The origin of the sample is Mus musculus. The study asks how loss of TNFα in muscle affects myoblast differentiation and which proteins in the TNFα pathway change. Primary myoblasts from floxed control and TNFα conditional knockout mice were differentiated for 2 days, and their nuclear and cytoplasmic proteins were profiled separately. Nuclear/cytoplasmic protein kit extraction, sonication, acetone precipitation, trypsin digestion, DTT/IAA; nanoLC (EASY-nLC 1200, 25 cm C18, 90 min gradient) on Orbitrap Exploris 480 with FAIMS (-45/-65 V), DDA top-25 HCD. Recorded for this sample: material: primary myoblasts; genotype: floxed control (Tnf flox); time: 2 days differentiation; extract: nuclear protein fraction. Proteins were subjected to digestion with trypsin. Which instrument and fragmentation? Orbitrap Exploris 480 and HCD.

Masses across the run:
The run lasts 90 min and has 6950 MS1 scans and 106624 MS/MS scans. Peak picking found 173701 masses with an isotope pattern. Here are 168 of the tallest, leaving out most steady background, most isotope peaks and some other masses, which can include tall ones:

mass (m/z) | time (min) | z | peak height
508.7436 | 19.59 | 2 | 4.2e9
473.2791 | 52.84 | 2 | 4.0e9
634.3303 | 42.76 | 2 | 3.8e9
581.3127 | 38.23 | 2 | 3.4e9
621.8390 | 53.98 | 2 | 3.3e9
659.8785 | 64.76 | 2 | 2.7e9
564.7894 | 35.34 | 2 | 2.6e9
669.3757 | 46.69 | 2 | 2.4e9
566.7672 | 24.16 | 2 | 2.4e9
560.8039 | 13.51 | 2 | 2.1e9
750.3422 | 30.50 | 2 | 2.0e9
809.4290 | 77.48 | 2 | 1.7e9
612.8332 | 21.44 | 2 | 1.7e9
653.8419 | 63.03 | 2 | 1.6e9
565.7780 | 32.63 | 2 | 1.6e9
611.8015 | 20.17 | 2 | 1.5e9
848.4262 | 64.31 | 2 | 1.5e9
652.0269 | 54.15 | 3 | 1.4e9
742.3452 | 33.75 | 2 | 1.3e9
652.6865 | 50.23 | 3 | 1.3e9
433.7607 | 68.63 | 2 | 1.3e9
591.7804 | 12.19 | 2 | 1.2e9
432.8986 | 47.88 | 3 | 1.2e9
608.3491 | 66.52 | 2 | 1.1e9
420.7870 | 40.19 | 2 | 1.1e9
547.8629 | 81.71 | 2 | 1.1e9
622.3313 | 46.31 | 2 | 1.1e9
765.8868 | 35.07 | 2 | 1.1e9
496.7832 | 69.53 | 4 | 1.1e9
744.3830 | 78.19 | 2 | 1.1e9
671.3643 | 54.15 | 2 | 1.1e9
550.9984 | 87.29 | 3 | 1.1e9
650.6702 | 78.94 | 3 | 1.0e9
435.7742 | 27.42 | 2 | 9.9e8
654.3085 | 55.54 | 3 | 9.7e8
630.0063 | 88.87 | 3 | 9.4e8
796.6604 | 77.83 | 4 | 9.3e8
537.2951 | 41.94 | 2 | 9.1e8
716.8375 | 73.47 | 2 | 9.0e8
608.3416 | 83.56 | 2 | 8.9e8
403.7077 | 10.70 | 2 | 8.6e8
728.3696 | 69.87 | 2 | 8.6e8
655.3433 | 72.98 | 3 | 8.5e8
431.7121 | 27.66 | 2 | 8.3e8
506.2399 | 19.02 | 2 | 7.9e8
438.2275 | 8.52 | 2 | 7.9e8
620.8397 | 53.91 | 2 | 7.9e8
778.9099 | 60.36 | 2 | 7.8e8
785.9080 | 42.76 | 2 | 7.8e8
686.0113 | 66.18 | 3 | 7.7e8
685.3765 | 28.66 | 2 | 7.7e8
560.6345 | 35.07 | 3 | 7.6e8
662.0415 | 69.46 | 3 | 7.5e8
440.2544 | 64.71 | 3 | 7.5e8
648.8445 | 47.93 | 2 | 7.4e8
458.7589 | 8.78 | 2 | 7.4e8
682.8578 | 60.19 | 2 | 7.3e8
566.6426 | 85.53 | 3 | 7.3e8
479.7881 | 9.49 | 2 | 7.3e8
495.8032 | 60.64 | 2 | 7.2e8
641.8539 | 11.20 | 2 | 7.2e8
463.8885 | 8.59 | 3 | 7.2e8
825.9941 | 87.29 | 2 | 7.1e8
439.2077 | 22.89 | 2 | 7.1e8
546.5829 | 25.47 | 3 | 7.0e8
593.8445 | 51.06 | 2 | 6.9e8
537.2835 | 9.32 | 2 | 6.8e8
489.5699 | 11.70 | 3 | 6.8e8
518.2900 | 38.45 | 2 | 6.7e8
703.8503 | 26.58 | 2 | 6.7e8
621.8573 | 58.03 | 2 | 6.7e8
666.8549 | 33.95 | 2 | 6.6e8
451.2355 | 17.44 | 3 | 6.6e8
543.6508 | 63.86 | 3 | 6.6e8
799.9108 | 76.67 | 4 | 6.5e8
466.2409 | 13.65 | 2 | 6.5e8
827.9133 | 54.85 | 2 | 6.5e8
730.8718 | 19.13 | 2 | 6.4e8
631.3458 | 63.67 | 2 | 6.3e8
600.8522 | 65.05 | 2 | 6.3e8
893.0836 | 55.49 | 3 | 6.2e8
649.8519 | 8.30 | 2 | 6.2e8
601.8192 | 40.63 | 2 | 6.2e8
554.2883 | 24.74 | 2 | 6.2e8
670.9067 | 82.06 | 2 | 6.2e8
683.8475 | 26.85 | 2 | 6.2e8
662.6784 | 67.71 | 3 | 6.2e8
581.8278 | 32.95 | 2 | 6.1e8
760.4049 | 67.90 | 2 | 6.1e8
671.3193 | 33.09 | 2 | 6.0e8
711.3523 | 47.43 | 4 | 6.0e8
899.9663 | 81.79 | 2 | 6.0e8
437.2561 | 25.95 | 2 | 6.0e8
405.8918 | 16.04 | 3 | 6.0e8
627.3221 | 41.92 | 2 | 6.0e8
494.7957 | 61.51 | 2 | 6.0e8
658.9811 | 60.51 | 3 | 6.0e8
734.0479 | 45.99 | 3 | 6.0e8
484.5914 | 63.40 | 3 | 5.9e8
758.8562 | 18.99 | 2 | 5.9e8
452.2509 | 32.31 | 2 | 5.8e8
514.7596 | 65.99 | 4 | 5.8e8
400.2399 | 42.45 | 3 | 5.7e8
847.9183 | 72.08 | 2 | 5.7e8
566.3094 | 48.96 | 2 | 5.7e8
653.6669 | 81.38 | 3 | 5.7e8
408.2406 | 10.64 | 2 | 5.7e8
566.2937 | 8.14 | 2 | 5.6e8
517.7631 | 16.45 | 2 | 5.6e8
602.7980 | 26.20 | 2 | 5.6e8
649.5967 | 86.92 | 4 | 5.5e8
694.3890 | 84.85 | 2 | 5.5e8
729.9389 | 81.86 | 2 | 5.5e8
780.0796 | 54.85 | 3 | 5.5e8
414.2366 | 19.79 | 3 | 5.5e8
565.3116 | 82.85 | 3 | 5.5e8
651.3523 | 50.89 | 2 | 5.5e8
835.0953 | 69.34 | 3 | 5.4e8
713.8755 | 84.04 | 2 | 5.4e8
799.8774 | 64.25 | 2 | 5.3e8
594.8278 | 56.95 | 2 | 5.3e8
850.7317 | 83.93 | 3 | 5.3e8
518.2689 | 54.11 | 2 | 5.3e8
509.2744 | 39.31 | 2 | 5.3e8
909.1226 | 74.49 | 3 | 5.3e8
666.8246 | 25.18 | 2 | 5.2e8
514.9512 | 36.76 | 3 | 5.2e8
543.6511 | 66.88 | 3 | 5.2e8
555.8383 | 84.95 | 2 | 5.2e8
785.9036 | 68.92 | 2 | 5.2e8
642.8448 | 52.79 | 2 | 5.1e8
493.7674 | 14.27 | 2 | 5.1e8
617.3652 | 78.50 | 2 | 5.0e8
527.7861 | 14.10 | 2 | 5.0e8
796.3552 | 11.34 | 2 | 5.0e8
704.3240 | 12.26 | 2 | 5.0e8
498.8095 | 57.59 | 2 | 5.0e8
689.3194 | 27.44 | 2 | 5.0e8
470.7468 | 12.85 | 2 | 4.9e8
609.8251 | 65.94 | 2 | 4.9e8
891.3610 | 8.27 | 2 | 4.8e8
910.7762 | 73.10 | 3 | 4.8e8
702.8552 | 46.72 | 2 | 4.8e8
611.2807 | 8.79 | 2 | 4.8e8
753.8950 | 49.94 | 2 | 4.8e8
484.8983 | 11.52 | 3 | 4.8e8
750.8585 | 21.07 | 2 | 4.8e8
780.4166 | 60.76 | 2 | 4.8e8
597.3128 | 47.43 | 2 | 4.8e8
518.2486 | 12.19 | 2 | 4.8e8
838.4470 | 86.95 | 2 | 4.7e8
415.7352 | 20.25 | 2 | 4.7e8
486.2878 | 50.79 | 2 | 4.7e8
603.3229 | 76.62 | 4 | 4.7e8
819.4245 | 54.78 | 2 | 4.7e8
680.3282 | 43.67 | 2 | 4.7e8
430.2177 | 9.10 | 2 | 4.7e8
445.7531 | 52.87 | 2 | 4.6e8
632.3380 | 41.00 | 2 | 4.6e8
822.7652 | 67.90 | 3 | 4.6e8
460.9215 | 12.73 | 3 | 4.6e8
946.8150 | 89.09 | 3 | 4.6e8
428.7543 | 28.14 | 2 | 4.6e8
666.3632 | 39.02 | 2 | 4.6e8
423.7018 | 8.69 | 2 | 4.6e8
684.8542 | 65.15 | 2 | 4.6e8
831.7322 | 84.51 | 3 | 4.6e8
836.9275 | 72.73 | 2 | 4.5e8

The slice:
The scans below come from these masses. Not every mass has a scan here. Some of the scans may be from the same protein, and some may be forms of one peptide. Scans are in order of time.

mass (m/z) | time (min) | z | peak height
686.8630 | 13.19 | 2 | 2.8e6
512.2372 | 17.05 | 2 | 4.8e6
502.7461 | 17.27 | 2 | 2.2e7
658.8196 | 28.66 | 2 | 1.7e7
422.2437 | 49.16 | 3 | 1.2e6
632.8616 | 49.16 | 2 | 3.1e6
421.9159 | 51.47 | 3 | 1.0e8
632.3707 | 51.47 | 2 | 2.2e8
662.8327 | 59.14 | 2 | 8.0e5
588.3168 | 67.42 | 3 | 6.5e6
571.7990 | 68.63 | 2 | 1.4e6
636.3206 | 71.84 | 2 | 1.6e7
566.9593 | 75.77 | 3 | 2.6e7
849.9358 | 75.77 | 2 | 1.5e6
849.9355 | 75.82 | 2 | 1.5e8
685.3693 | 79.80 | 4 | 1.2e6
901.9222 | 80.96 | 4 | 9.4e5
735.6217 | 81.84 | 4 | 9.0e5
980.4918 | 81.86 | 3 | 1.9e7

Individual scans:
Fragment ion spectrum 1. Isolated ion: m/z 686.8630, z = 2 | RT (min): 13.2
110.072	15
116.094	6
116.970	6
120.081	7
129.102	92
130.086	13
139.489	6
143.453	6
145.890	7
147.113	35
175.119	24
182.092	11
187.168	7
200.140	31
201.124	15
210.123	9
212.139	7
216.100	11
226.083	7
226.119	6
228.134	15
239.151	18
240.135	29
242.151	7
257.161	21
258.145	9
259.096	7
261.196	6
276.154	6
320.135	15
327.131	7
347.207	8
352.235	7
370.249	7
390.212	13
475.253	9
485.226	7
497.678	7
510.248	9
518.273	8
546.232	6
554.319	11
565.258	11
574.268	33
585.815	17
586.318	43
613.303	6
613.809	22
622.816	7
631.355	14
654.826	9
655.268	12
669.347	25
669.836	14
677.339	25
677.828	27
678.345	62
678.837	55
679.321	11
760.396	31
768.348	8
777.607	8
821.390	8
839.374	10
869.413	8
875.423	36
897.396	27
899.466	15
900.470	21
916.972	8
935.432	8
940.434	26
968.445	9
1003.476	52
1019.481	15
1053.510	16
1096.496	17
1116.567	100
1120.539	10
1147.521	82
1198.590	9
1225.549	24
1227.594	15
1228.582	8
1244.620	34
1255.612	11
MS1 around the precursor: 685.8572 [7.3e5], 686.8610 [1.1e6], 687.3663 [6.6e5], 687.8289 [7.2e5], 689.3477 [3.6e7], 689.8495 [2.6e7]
Annotation:
- 175.119: y1+ +R
- 390.212: y3+ +SQ
- 518.273: y4+ +Q
- 631.355: y5+ +L
- 760.396: y6+ +E
- 875.423: y7+ +D
- 1003.476: y8+ +Q
- 1116.567: y9+ +L
- 1244.620: y10+ +Q
- 622.816: y10++
- 257.161: b2+ +KQ
- 370.249: b3+ +L
- 1198.590: b10+
- 1227.594: y10-NH3+
- 613.809: y10-H2O++
- 239.151: b2-H2O+
- 240.135: b2-NH3+
- 352.235: b3-H2O+
- 1053.510: b9-NH3+
- 678.345: precursor-NH3++
Interpretation: KQLQDELQSQR [very high, 99%]

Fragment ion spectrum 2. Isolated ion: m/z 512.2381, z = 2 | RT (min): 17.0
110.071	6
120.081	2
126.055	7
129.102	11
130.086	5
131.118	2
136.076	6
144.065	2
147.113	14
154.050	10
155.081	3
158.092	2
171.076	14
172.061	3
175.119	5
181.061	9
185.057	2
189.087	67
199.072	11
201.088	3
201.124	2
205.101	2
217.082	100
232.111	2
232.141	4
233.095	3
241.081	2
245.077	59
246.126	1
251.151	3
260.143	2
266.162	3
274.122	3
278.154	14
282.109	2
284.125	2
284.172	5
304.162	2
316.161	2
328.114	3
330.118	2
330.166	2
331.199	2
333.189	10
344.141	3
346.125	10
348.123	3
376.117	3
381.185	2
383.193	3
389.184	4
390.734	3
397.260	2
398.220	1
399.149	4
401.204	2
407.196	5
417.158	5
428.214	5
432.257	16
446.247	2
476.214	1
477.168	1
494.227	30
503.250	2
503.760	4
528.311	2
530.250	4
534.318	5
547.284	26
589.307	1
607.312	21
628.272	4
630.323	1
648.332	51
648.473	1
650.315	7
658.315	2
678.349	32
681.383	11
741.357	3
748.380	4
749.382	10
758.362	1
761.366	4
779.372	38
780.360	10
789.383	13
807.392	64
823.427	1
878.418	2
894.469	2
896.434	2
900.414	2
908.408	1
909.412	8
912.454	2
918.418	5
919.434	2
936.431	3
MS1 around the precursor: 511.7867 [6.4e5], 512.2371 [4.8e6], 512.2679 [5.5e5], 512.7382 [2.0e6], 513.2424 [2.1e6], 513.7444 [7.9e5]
Annotation:
- 147.113: y1+ +K
- 278.154: y2+ +M
- 407.196: y3+ +E
- 494.227: y4+ +S
- 607.312: y5+ +L
- 304.162: y5++
- 678.349: y6+ +A
- 807.392: y7+ +E
- 936.431: y8+ +E
- 217.082: b2+ +SE
- 346.125: b3+ +E
- 417.158: b4+ +A
- 530.250: b5+ +L
- 129.102: y1-H2O+
- 130.086: y1-NH3+
- 260.143: y2-H2O+
- 389.184: y3-H2O+
- 476.214: y4-H2O+
- 589.307: y5-H2O+
- 789.383: y7-H2O+
- 918.418: y8-H2O+
- 199.072: b2-H2O+
- 328.114: b3-H2O+
- 399.149: b4-H2O+
- 189.087: a2+
- 201.088: int. EA
- 201.124: int. LS
- 330.166: int. LSE
- 348.123: int. SEM
- 401.204: int. EALS
Interpretation: SEEALSEMK [very high, 99%]
Probably co-isolated: DEMTDVTGR [z=2] - y1+ 175.119, y2+ 232.141, b2+ 245.077, y3+ 333.189, b3+ 376.117, y4+ 432.257, b4+ 477.168, y5+ 547.284, y6+ 648.332, y7+ 779.372

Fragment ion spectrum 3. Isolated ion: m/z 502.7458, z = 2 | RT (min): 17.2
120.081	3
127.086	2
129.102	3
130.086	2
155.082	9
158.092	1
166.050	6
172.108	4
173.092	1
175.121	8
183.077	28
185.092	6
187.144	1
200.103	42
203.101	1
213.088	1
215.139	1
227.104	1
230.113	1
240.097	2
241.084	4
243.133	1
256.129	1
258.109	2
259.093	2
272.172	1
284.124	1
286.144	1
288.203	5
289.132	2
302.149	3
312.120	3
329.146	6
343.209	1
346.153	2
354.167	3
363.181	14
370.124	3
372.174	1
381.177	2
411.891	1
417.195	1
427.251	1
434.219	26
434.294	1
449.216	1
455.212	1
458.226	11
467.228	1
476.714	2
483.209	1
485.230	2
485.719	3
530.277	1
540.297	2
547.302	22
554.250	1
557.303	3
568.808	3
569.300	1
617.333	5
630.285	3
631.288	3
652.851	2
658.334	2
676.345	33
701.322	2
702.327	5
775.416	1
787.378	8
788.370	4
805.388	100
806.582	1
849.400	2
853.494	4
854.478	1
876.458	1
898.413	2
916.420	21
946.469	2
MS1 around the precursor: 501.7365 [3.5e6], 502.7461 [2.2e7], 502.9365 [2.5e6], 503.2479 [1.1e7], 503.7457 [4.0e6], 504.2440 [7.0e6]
Annotation:
- 175.121: y1+ +R
- 363.181: y3+ +GM
- 434.219: y4+ +A
- 547.302: y5+ +L
- 676.345: y6+ +E
- 805.388: y7+ +E
- 467.228: y8++ +Q
- 200.103: b2+ +AQ
- 329.146: b3+ +E
- 158.092: y1-NH3+
- 289.132: y2-NH3+
- 346.153: y3-NH3+
- 417.195: y4-NH3+
- 530.277: y5-NH3+
- 658.334: y6-H2O+
- 787.378: y7-H2O+
- 916.420: y8-NH3+
- 458.226: y8-H2O++
- 183.077: b2-NH3+
- 312.120: b3-NH3+
- 554.250: b5-NH3+
- 172.108: a2+
- 215.139: int. EL-CO
- 230.113: int. QE-CO
- 240.097: int. QE-H2O
- 241.084: int. EE-H2O
- 243.133: int. EL
- 258.109: int. QE
- 259.093: int. EE
- 354.167: int. EEL-H2O
- 372.174: int. EEL
Interpretation: AQEELAGMR [very high, 99%]

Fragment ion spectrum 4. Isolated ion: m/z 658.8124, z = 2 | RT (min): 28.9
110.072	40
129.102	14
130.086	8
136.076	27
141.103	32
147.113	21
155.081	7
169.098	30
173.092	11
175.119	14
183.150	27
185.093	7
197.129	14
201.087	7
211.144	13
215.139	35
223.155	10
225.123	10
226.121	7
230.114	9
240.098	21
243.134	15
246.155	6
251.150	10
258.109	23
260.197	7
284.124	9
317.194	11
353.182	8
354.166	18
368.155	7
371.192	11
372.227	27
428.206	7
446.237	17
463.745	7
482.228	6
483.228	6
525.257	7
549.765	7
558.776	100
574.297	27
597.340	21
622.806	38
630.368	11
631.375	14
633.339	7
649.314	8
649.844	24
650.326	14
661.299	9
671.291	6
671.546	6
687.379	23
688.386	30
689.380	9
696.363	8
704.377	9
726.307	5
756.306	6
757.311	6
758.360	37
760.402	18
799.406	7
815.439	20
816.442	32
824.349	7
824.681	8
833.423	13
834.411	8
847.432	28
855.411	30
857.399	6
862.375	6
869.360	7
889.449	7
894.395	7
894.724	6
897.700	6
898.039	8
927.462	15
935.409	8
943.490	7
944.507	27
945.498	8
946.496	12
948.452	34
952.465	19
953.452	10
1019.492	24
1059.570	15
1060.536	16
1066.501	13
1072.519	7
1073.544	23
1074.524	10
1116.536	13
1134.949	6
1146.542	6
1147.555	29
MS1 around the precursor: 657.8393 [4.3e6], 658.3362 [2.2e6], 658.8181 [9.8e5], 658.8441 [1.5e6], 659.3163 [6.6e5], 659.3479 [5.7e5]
Annotation:
- 147.113: y1+ +K
- 260.197: y2+ +L
- 704.377: y6+
- 833.423: y7+ +E
- 948.452: y8+ +D
- 1019.492: y9+ +A
- 1116.536: y10+ +P
- 558.776: y10++
- 201.087: b2+ +EA
- 129.102: y1-H2O+
- 130.086: y1-NH3+
- 549.765: y10-H2O++
- 173.092: a2+
Interpretation: EAPADEDIDTLK [high, 90%]

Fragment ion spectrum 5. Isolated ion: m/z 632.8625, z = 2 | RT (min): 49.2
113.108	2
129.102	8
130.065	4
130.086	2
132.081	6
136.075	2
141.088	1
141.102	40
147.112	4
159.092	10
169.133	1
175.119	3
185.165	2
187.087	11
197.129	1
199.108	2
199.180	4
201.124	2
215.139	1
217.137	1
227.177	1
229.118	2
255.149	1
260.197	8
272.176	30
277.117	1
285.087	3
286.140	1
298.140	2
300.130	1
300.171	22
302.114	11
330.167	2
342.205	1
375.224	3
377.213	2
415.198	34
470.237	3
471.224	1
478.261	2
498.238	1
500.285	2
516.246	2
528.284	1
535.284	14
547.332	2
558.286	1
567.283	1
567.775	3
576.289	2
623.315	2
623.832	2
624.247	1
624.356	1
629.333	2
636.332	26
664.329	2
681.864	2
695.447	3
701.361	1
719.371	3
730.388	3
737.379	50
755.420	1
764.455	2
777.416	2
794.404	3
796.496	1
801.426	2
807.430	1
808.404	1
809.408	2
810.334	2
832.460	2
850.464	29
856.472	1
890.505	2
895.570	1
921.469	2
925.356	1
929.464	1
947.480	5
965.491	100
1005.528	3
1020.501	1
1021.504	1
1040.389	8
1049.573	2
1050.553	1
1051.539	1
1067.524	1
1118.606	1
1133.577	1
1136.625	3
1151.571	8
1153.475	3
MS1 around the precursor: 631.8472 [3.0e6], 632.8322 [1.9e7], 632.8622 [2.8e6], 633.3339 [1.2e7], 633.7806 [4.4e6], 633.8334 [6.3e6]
Annotation:
- 147.112: y1+ +K
- 260.197: y2+ +L
- 375.224: y3+ +N[Deamidated]
- 764.455: y6+ +YII
- 1049.573: y9+ +DGI
- 1136.625: y10+ +S
- 664.329: b6+
- 777.416: b7+ +I
- 890.505: b8+ +I
- 1005.528: b9+ +N[Deamidated]
- 1118.606: b10+ +L
- 129.102: y1-H2O+
- 130.086: y1-NH3+
- 199.108: b2-NH3+
- 636.332: a6+
- 624.356: precursor-NH3++
- 136.075: immonium Y
Interpretation: KSDGIYIIN[Deamidated]LK [high, 85%]

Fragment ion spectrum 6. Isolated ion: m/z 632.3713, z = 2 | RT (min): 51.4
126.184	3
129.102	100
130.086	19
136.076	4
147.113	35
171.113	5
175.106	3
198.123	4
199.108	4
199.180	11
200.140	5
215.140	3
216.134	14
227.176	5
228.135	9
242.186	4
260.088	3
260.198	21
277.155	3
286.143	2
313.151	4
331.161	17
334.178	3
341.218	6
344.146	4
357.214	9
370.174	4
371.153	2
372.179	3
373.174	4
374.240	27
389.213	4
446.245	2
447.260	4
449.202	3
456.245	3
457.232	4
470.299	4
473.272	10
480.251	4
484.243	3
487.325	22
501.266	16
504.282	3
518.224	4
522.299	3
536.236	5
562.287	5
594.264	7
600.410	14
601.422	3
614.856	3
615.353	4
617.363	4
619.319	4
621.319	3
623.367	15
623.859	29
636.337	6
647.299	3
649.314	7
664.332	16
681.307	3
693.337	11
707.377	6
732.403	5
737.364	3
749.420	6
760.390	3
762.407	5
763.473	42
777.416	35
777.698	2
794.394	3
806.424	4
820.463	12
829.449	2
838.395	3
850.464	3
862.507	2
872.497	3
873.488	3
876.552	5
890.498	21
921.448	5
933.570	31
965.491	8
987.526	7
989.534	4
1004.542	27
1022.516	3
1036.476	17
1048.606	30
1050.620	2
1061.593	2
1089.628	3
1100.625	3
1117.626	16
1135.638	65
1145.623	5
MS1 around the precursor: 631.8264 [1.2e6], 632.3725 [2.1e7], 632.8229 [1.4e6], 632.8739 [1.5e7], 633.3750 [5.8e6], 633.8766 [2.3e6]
Compared with scan 5, this peptide measures about 0.98 Da lighter. Shared peaks include that scan's b6+, b7+, b8+, y1+ and y2+. Moved by the same mass: scan 5's b9+ to 1004.542, b10+ to 1117.626, y3+ to 374.240, y6+ to 763.473, y9+ to 1048.606.
Annotation:
- 147.113: y1+ +K
- 260.198: y2+ +L
- 374.240: y3+ +N
- 487.325: y4+ +I
- 600.410: y5+ +I
- 763.473: y6+ +Y
- 876.552: y7+ +I
- 933.570: y8+ +G
- 1048.606: y9+ +D
- 1135.638: y10+ +S
- 216.134: b2+ +KS
- 331.161: b3+ +D
- 501.266: b5+ +GI
- 664.332: b6+ +Y
- 777.416: b7+ +I
- 389.213: b7++
- 890.498: b8+ +I
- 1004.542: b9+ +N
- 1117.626: b10+ +L
- 129.102: y1-H2O+
- 130.086: y1-NH3+
- 242.186: y2-H2O+
- 357.214: y3-NH3+
- 470.299: y4-NH3+
- 198.123: b2-H2O+
- 199.108: b2-NH3+
- 313.151: b3-H2O+
- 370.174: b4-H2O+
- 371.153: b4-NH3+
- 484.243: b5-NH3+
- 647.299: b6-NH3+
- 760.390: b7-NH3+
- 872.497: b8-H2O+
- 987.526: b9-NH3+
- 473.272: a5+
- 636.337: a6+
- 749.420: a7+
- 862.507: a8+
- 1089.628: a10+
- 623.367: precursor-H2O++
- 623.859: precursor-NH3++
- 171.113: int. GI
- 199.180: int. II-CO
- 200.140: int. IN-CO
- 227.176: int. II
- 228.135: int. IN
- 260.088: int. SDG
- 277.155: int. IY
- 334.178: int. GIY
- 341.218: int. IIN
- 373.174: int. SDGI
- 447.260: int. GIYI
- 449.202: int. DGIY
- 504.282: int. YIIN
- 136.076: immonium Y
Interpretation: KSDGIYIINLK [very high, 99%]

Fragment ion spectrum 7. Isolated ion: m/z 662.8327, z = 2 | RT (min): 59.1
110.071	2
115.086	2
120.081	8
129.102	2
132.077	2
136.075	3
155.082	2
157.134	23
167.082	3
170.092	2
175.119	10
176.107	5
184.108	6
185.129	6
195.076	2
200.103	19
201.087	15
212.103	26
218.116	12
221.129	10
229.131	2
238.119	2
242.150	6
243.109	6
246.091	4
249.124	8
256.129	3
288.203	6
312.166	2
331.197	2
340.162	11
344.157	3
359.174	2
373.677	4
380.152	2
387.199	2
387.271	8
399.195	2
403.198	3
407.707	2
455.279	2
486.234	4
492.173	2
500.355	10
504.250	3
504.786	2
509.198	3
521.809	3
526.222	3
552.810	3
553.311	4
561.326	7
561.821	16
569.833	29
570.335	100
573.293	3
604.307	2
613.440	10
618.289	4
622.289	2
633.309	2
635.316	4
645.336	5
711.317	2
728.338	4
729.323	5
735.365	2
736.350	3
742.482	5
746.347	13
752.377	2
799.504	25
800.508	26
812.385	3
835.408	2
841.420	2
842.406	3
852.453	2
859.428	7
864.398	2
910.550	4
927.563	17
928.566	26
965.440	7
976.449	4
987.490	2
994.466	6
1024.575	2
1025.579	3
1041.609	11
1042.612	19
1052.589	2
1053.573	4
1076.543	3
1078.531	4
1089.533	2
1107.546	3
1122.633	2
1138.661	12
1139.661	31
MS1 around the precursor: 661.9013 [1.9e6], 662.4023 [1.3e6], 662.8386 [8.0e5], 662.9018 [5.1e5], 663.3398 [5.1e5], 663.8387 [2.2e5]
Annotation:
- 218.116: y2+ +QA
- 331.197: y3+ +I
- 573.293: y5+ +NQ
- 1076.543: y10+
- 249.124: b2+ +FT
- 403.198: b4+ +PG
- 504.250: b5+ +T
- 994.466: b9+
- 1107.546: b10+ +I
- 200.103: y2-H2O+
- 201.087: y2-NH3+
- 486.234: b5-H2O+
- 633.309: b6-H2O+
- 976.449: b9-H2O+
- 1089.533: b10-H2O+
- 221.129: a2+
- 120.081: immonium F
Interpretation: FTPGTFTNQIQA [high, 85%]

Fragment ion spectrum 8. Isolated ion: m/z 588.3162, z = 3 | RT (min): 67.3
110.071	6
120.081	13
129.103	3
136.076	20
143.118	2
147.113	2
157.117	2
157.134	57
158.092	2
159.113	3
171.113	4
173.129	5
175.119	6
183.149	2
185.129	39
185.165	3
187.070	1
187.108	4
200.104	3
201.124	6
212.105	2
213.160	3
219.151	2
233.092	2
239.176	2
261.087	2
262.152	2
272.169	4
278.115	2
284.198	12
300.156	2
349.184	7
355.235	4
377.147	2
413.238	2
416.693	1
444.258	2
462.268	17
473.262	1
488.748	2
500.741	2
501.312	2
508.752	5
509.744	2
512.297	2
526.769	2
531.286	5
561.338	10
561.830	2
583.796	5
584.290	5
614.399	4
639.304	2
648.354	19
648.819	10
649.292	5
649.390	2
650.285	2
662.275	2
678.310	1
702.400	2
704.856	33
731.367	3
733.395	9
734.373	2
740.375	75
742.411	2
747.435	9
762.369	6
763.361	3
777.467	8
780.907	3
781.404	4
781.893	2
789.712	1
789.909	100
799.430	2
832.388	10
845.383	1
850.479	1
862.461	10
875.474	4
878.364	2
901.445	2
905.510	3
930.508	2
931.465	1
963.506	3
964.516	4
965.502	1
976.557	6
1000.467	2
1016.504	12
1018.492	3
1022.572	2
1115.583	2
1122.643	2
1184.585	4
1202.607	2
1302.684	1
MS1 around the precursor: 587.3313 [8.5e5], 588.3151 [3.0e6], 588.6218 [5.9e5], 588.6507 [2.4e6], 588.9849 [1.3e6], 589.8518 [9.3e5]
Annotation:
- 175.119: y1+ +R
- 262.152: y2+ +S
- 349.184: y3+ +S
- 462.268: y4+ +I
- 561.338: y5+ +V
- 747.435: y7+ +VS
- 526.769: y10++ +PAD[Cation:Na]
- 583.796: y11++ +N
- 704.856: y13++ +IE
- 740.375: y14++ +A
- 789.909: y15++ +V
- 185.129: b2+ +AI
- 284.198: b3+ +V
- 355.235: b4+ +A
- 1016.504: b10+
- 1115.583: b11+ +V
- 1202.607: b12+ +S
- 158.092: y1-NH3+
- 444.258: y4-H2O+
- 272.169: y5-H2O++
- 639.304: y12-H2O++
- 731.367: y14-H2O++
- 780.907: y15-H2O++
- 781.404: y15-NH3++
- 862.461: b9-NH3+
- 1184.585: b12-H2O+
- 157.134: a2+
- 143.118: int. VA-CO
- 159.113: int. VS-CO
- 171.113: int. VA
- 173.129: int. IS-CO
- 185.165: int. IV-CO
- 187.108: int. VS
- 201.124: int. IS
- 212.105: int. NP
- 213.160: int. IV
- 413.238: int. VAIE
Interpretation: AIVAIENPADVSVISSR with a sodium ion in place of a proton (+21.982 Da); the site is not settled [high, 90%]

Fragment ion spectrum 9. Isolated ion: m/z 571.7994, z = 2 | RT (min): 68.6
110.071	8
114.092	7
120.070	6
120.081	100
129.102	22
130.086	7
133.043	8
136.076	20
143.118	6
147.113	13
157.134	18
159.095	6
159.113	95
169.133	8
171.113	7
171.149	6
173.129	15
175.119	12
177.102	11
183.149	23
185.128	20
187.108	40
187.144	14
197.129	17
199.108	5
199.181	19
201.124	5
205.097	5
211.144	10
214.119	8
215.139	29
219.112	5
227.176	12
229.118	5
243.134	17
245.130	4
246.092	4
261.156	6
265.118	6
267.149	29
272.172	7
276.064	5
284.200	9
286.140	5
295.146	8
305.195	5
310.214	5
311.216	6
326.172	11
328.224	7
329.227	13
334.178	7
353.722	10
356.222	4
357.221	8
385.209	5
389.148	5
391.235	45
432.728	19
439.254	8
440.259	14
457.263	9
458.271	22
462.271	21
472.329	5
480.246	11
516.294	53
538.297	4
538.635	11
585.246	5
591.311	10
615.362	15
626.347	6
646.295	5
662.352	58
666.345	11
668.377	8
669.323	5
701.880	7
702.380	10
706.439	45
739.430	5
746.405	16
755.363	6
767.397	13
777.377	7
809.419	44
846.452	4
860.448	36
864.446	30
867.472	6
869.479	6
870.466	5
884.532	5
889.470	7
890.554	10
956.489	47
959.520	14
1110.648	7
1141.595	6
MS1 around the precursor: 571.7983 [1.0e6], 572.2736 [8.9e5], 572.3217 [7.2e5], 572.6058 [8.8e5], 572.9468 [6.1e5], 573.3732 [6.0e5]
Annotation:
- 147.113: y1+ +K
- 391.235: y3+ +PF
- 462.271: y4+ +A
- 591.311: y5+ +E
- 662.352: y6+ +A
- 809.419: y7+ +F
- 956.489: y8+ +F
- 187.108: b2+ +SV
- 334.178: b3+ +F
- 129.102: y1-H2O+
- 130.086: y1-NH3+
- 159.113: a2+
- 120.081: immonium F
Interpretation: SVFFAEAPFK [very high, 99%]

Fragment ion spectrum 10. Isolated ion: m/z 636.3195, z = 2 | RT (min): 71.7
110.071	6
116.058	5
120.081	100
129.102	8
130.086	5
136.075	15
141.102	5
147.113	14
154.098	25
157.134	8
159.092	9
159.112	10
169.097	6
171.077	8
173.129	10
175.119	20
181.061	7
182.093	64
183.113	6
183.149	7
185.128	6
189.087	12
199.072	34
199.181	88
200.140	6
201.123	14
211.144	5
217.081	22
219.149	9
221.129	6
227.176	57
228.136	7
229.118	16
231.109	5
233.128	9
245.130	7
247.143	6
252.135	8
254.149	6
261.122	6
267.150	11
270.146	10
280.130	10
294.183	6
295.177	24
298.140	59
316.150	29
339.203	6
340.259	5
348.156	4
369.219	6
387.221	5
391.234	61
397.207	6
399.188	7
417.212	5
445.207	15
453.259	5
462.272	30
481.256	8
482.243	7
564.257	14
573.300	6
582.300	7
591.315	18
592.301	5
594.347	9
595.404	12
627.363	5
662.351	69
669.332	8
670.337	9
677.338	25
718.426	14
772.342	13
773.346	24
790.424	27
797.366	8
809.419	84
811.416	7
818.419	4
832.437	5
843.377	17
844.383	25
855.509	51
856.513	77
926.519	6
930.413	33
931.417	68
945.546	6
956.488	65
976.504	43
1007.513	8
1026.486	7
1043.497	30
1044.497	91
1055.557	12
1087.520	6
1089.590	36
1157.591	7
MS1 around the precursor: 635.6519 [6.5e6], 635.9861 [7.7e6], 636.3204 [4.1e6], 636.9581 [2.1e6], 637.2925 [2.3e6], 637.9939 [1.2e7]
Relative to scan 9, this peptide measures about 129.04 Da heavier. Shared peaks include that scan's y1+, y3+, y4+, y5+, y6+, y7+ and y8+. Shifted by that mass: scan 9's b2+ to 316.150 (b3+ here).
Annotation:
- 147.113: y1+ +K
- 294.183: y2+ +F
- 391.234: y3+ +P
- 462.272: y4+ +A
- 591.315: y5+ +E
- 662.351: y6+ +A
- 809.419: y7+ +F
- 956.488: y8+ +F
- 1055.557: y9+ +V
- 217.081: b2+ +ES
- 316.150: b3+ +V
- 129.102: y1-H2O+
- 130.086: y1-NH3+
- 573.300: y5-H2O+
- 199.072: b2-H2O+
- 298.140: b3-H2O+
- 445.207: b4-H2O+
- 189.087: a2+
- 348.156: int. FAE
- 120.081: immonium F
Interpretation: ESVFFAEAPFK [very high, 99%]

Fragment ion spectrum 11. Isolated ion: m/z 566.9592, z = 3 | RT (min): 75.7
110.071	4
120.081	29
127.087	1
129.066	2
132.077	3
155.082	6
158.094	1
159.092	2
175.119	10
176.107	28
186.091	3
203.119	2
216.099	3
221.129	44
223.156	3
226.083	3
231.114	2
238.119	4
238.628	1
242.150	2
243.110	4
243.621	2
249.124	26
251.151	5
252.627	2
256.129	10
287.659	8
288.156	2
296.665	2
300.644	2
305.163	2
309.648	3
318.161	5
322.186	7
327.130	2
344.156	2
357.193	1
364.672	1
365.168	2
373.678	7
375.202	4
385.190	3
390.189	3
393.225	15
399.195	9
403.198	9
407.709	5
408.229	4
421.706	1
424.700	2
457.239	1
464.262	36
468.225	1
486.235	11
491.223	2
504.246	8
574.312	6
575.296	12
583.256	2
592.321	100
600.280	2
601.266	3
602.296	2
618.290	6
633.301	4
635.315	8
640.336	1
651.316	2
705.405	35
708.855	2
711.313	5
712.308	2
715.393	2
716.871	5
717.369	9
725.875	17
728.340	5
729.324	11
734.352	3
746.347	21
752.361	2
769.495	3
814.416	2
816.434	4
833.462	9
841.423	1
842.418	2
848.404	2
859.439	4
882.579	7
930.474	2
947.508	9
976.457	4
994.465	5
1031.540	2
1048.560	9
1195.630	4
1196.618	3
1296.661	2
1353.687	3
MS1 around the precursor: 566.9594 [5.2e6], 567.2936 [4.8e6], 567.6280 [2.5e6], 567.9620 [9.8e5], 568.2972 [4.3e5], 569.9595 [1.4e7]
Compared with scan 7, the neutral mass is about 374.20 Da heavier. Recurring here: scan 7's b2+, b4+, b5+ and b9+. Shifted by that mass: that scan's y2+ to 592.321 (y5+ here), y3+ to 705.405 (y6+ here), y5+ to 947.508 (y8+ here).
Annotation:
- 175.119: y1+ +R
- 322.186: y2+ +F
- 393.225: y3+ +A
- 464.262: y4+ +A
- 592.321: y5+ +Q
- 296.665: y5++
- 705.405: y6+ +I
- 833.462: y7+ +Q
- 947.508: y8+ +N
- 1048.560: y9+ +T
- 1195.630: y10+ +F
- 1296.661: y11+ +T
- 1353.687: y12+ +G
- 725.875: y13++ +P
- 249.124: b2+ +FT
- 403.198: b4+ +PG
- 504.246: b5+ +T
- 651.316: b6+ +F
- 752.361: b7+ +T
- 994.465: b9+ +NQ
- 158.094: y1-NH3+
- 305.163: y2-NH3+
- 575.296: y5-NH3+
- 816.434: y7-NH3+
- 930.474: y8-NH3+
- 716.871: y13-H2O++
- 717.369: y13-NH3++
- 231.114: b2-H2O+
- 385.190: b4-H2O+
- 486.235: b5-H2O+
- 633.301: b6-H2O+
- 734.352: b7-H2O+
- 976.457: b9-H2O+
- 221.129: a2+
- 375.202: a4+
- 127.087: int. PG-CO
- 155.082: int. PG
- 216.099: int. TN
- 238.119: int. TPG-H2O
- 242.150: int. QI
- 243.110: int. NQ
- 256.129: int. TPG
- 344.156: int. TNQ
- 457.239: int. TNQI
- 491.223: int. FTNQ
- 618.290: int. PGTFTN
- 120.081: immonium F
Interpretation: FTPGTFTNQIQAAFR [very high, 99%]

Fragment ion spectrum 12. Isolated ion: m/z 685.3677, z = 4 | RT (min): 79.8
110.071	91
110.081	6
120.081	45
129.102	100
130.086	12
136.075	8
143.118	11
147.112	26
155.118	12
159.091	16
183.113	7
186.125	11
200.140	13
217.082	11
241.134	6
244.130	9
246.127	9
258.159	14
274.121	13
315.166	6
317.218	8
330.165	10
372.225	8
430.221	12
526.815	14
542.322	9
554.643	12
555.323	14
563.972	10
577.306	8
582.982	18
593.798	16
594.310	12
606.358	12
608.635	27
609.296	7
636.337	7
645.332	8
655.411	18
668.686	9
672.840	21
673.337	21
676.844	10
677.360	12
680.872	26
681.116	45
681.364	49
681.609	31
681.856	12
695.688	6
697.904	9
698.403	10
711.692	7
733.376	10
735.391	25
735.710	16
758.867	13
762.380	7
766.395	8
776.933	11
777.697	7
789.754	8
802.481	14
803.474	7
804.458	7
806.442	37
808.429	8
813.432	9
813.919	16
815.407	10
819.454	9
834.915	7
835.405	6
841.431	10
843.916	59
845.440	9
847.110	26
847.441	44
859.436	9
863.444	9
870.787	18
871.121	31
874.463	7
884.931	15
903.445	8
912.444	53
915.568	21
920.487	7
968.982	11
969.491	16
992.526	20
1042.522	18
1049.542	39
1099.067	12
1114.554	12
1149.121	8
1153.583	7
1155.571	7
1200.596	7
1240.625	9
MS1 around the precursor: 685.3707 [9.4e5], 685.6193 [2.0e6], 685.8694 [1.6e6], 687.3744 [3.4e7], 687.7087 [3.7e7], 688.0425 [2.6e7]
Annotation:
- 147.112: y1+ +K
- 317.218: y3+ +GI
- 606.358: y6+ +AFA
- 735.391: y7+ +E
- 806.442: y8+ +A
- 992.526: y9+ +W
- 1049.542: y10+ +G
- 593.798: y11++ +H
- 672.840: y13++ +TG
- 758.867: y15++ +GD
- 815.407: y16++ +L
- 843.916: y17++ +G
- 912.444: y18++ +H
- 608.635: y18+++
- 968.982: y19++ +L
- 1042.522: y20++ +F
- 1099.067: y21++ +I
- 789.754: y23+++ +AV
- 813.432: y24+++ +A
- 847.110: y25+++ +T
- 870.787: y26+++ +A
- 200.140: b2+ +KA
- 372.225: b4+ +TA
- 542.322: b6+ +AV
- 655.411: b7+ +I
- 802.481: b8+ +F
- 915.568: b9+ +L
- 526.815: b10++ +H
- 555.323: b11++ +G
- 697.904: b14++ +LGD
- 776.933: b16++ +TG
- 563.972: b17+++ +H
- 582.982: b18+++ +G
- 668.686: b20+++ +WA
- 711.692: b21+++ +E
- 129.102: y1-H2O+
- 130.086: y1-NH3+
- 834.915: y17-H2O++
- 835.405: y17-NH3++
- 903.445: y18-H2O++
- 183.113: b2-NH3+
- 680.872: precursor-H2O++++
- 681.116: precursor-NH3++++
- 217.082: int. DT
- 244.130: int. ATA
- 315.166: int. ATAA
- 110.071: immonium H
- 120.081: immonium F
- 159.091: immonium W
- 673.337: y13++ isotope
- 681.364: precursor-NH3++++ isotope
- 681.609: precursor-NH3++++ 2nd isotope
- 681.856: precursor-NH3++++ 3rd isotope
- 698.403: b14++ isotope
- 847.441: y25+++ isotope
- 871.121: y26+++ isotope
- 969.491: y19++ isotope
Interpretation: KATAAVIFLHGLGDTGHGWAEAFAGIK [very high, 99%]

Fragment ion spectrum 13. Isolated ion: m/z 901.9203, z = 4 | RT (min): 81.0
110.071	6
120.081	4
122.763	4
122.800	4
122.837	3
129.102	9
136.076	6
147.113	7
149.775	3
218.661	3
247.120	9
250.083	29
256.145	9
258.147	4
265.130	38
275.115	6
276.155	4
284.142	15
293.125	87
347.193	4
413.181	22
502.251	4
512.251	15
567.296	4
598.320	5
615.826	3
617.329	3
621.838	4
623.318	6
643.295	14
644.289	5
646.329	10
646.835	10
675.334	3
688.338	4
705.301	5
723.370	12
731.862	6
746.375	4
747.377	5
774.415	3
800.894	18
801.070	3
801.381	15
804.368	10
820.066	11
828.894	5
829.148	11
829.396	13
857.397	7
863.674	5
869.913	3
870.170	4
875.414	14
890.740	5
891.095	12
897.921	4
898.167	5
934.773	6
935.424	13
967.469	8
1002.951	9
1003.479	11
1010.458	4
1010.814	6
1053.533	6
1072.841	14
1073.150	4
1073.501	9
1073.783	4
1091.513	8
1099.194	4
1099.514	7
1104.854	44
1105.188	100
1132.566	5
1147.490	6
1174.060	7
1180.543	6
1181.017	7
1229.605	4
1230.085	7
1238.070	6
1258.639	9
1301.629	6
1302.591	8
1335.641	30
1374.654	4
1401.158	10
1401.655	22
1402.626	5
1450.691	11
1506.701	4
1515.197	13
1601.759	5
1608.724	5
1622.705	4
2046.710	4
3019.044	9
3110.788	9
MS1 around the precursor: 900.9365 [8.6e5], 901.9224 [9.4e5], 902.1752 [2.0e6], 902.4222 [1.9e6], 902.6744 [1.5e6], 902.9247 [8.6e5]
Annotation:
- 147.113: y1+ +K
- 276.155: y2+ +E
- 347.193: y3+ +A
- 617.329: y6+ +QAA
- 746.375: y7+ +E
- 875.414: y8+ +E
- 502.251: y9++ +K
- 1132.566: y10+ +E
- 623.318: y11++ +I
- 1374.654: y12+ +E
- 800.894: y14++ +PE
- 1091.513: y18++
- 1229.605: y20++ +LY
- 820.066: y20+++
- 1335.641: y22++ +PD
- 890.740: y22+++
- 1401.158: y23++ +M
- 1450.691: y24++ +V
- 967.469: y24+++
- 1515.197: y25++ +E
- 1010.458: y25+++
- 1104.854: y27+++ +PW
- 828.894: y27++++
- 293.125: b2+ +[Delta:H(2)C(2)]-EH
- 705.301: b5+ +PWE
- 804.368: b6+ +V
- 935.424: b7+ +M
- 1147.490: b9+ +PD
- 1002.951: b15++
- 1180.543: b18++ +PEE
- 129.102: y1-H2O+
- 258.147: y2-H2O+
- 857.397: y8-H2O+
- 1506.701: y25-NH3++
- 275.115: b2-H2O+
- 265.130: a2+
- 256.145: int. PW-CO
- 284.142: int. PW
- 413.181: int. PWE
- 512.251: int. PWEV
- 643.295: int. PWEVM
- 110.071: immonium H
- 120.081: immonium F
- 136.076: immonium Y
- 829.148: y27++++ isotope
- 829.396: y27++++ 2nd isotope
- 1105.188: y27+++ isotope
- 1401.655: y23++ isotope
Interpretation: [Delta:H(2)C(2)]-EHPWEVMPDLYFYRDPEEIEKEEQAAAEK [low, 45%]

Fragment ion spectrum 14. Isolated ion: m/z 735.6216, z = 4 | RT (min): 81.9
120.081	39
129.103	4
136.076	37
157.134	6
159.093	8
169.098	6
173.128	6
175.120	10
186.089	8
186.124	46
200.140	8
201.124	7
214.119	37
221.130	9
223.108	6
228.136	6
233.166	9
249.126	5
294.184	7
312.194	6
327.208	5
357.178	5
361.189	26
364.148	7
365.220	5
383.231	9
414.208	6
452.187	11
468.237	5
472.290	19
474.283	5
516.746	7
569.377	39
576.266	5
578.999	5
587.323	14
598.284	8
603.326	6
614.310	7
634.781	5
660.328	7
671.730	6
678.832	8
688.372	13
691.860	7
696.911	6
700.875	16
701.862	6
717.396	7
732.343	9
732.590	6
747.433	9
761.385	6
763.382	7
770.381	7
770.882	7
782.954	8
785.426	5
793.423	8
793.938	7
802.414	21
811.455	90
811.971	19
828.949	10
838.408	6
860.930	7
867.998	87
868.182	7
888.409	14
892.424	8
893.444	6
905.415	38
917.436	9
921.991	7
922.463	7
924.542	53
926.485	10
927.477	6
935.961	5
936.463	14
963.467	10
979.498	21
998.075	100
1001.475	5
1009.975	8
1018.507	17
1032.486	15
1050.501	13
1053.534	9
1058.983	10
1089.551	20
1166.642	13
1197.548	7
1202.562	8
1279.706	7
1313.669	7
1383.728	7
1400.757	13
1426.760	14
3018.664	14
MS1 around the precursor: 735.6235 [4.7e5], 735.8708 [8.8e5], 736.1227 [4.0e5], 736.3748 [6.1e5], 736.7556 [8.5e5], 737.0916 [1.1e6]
Annotation:
- 175.120: y1+ +R
- 472.290: y4+ +SPL
- 587.323: y5+ +D
- 688.372: y6+ +T
- 802.414: y7+ +N
- 905.415: y8+ +C
- 1018.507: y9+ +L
- 1089.551: y10+ +A
- 1400.757: y13+ +PTI
- 700.875: y13++
- 452.187: b4+
- 763.382: b7+ +PLT
- 892.424: b8+ +E
- 963.467: b9+ +A
- 1050.501: b10+ +S
- 770.381: b14++
- 228.136: y4-NH3++
- 888.409: y8-NH3+
- 1001.475: y9-NH3+
- 1383.728: y13-NH3+
- 691.860: y13-H2O++
- 1032.486: b10-H2O+
- 516.746: b10-H2O++
- 598.284: b11-H2O++
- 761.385: b14-H2O++
- 860.930: b16-NH3++
- 294.184: int. PLT-H2O
- 312.194: int. PLT
- 327.208: int. VNL
- 383.231: int. PTIA
- 136.076: immonium Y
- 770.882: b14++ isotope
Interpretation: ADHQPLTEASYVNLPTIALCNTDSPLR [very high, 99%]

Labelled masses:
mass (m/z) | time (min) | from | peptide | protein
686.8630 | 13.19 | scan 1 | KQLQDELQSQR | Rai14
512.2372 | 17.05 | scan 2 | SEEALSEMK | Rai14
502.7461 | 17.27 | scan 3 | AQEELAGMR | Rai14
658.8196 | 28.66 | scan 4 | EAPADEDIDTLK | Rai14
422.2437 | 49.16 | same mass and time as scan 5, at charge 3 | KSDGIYIIN[Deamidated]LK | Rpsa
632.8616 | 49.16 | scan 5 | KSDGIYIIN[Deamidated]LK | Rpsa
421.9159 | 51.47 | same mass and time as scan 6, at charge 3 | KSDGIYIINLK | Rpsa
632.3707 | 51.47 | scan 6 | KSDGIYIINLK | Rpsa
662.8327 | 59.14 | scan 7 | FTPGTFTNQIQA | Rpsa
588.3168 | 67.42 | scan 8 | AIVAIENPADVSVISSR with a sodium ion in place of a proton (+21.982 Da); the site is not settled | Rpsa
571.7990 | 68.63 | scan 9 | SVFFAEAPFK | Rai14
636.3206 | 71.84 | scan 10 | ESVFFAEAPFK | Rai14
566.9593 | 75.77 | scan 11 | FTPGTFTNQIQAAFR | Rpsa
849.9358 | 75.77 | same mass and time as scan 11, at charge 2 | FTPGTFTNQIQAAFR | Rpsa
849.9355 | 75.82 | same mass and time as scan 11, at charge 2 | FTPGTFTNQIQAAFR | Rpsa
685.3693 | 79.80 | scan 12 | KATAAVIFLHGLGDTGHGWAEAFAGIK | Lypla1
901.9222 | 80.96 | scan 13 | [Delta:H(2)C(2)]-EHPWEVMPDLYFYRDPEEIEKEEQAAAEK (only a guess) | Rpsa, if the peptide is right
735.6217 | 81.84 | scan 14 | ADHQPLTEASYVNLPTIALCNTDSPLR | Rpsa
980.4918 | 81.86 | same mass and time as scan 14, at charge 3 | ADHQPLTEASYVNLPTIALCNTDSPLR | Rpsa

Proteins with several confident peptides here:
- Scans 1, 2, 3, 4, 9 and 10: 6 peptides of Ankycorbin (Rai14, Q9EP71). These scans cover residues 303-313, 454-464, 525-536, 694-702 and 858-866 of its 979 residues.
- Scans 5, 6, 7, 8, 11 and 14: 5 peptides of Small ribosomal subunit protein uS2 (Rpsa, P14206). These scans cover residues 42-52, 64-80, 103-117 and 129-155 of its 295 residues. Scan 13 may belong here too.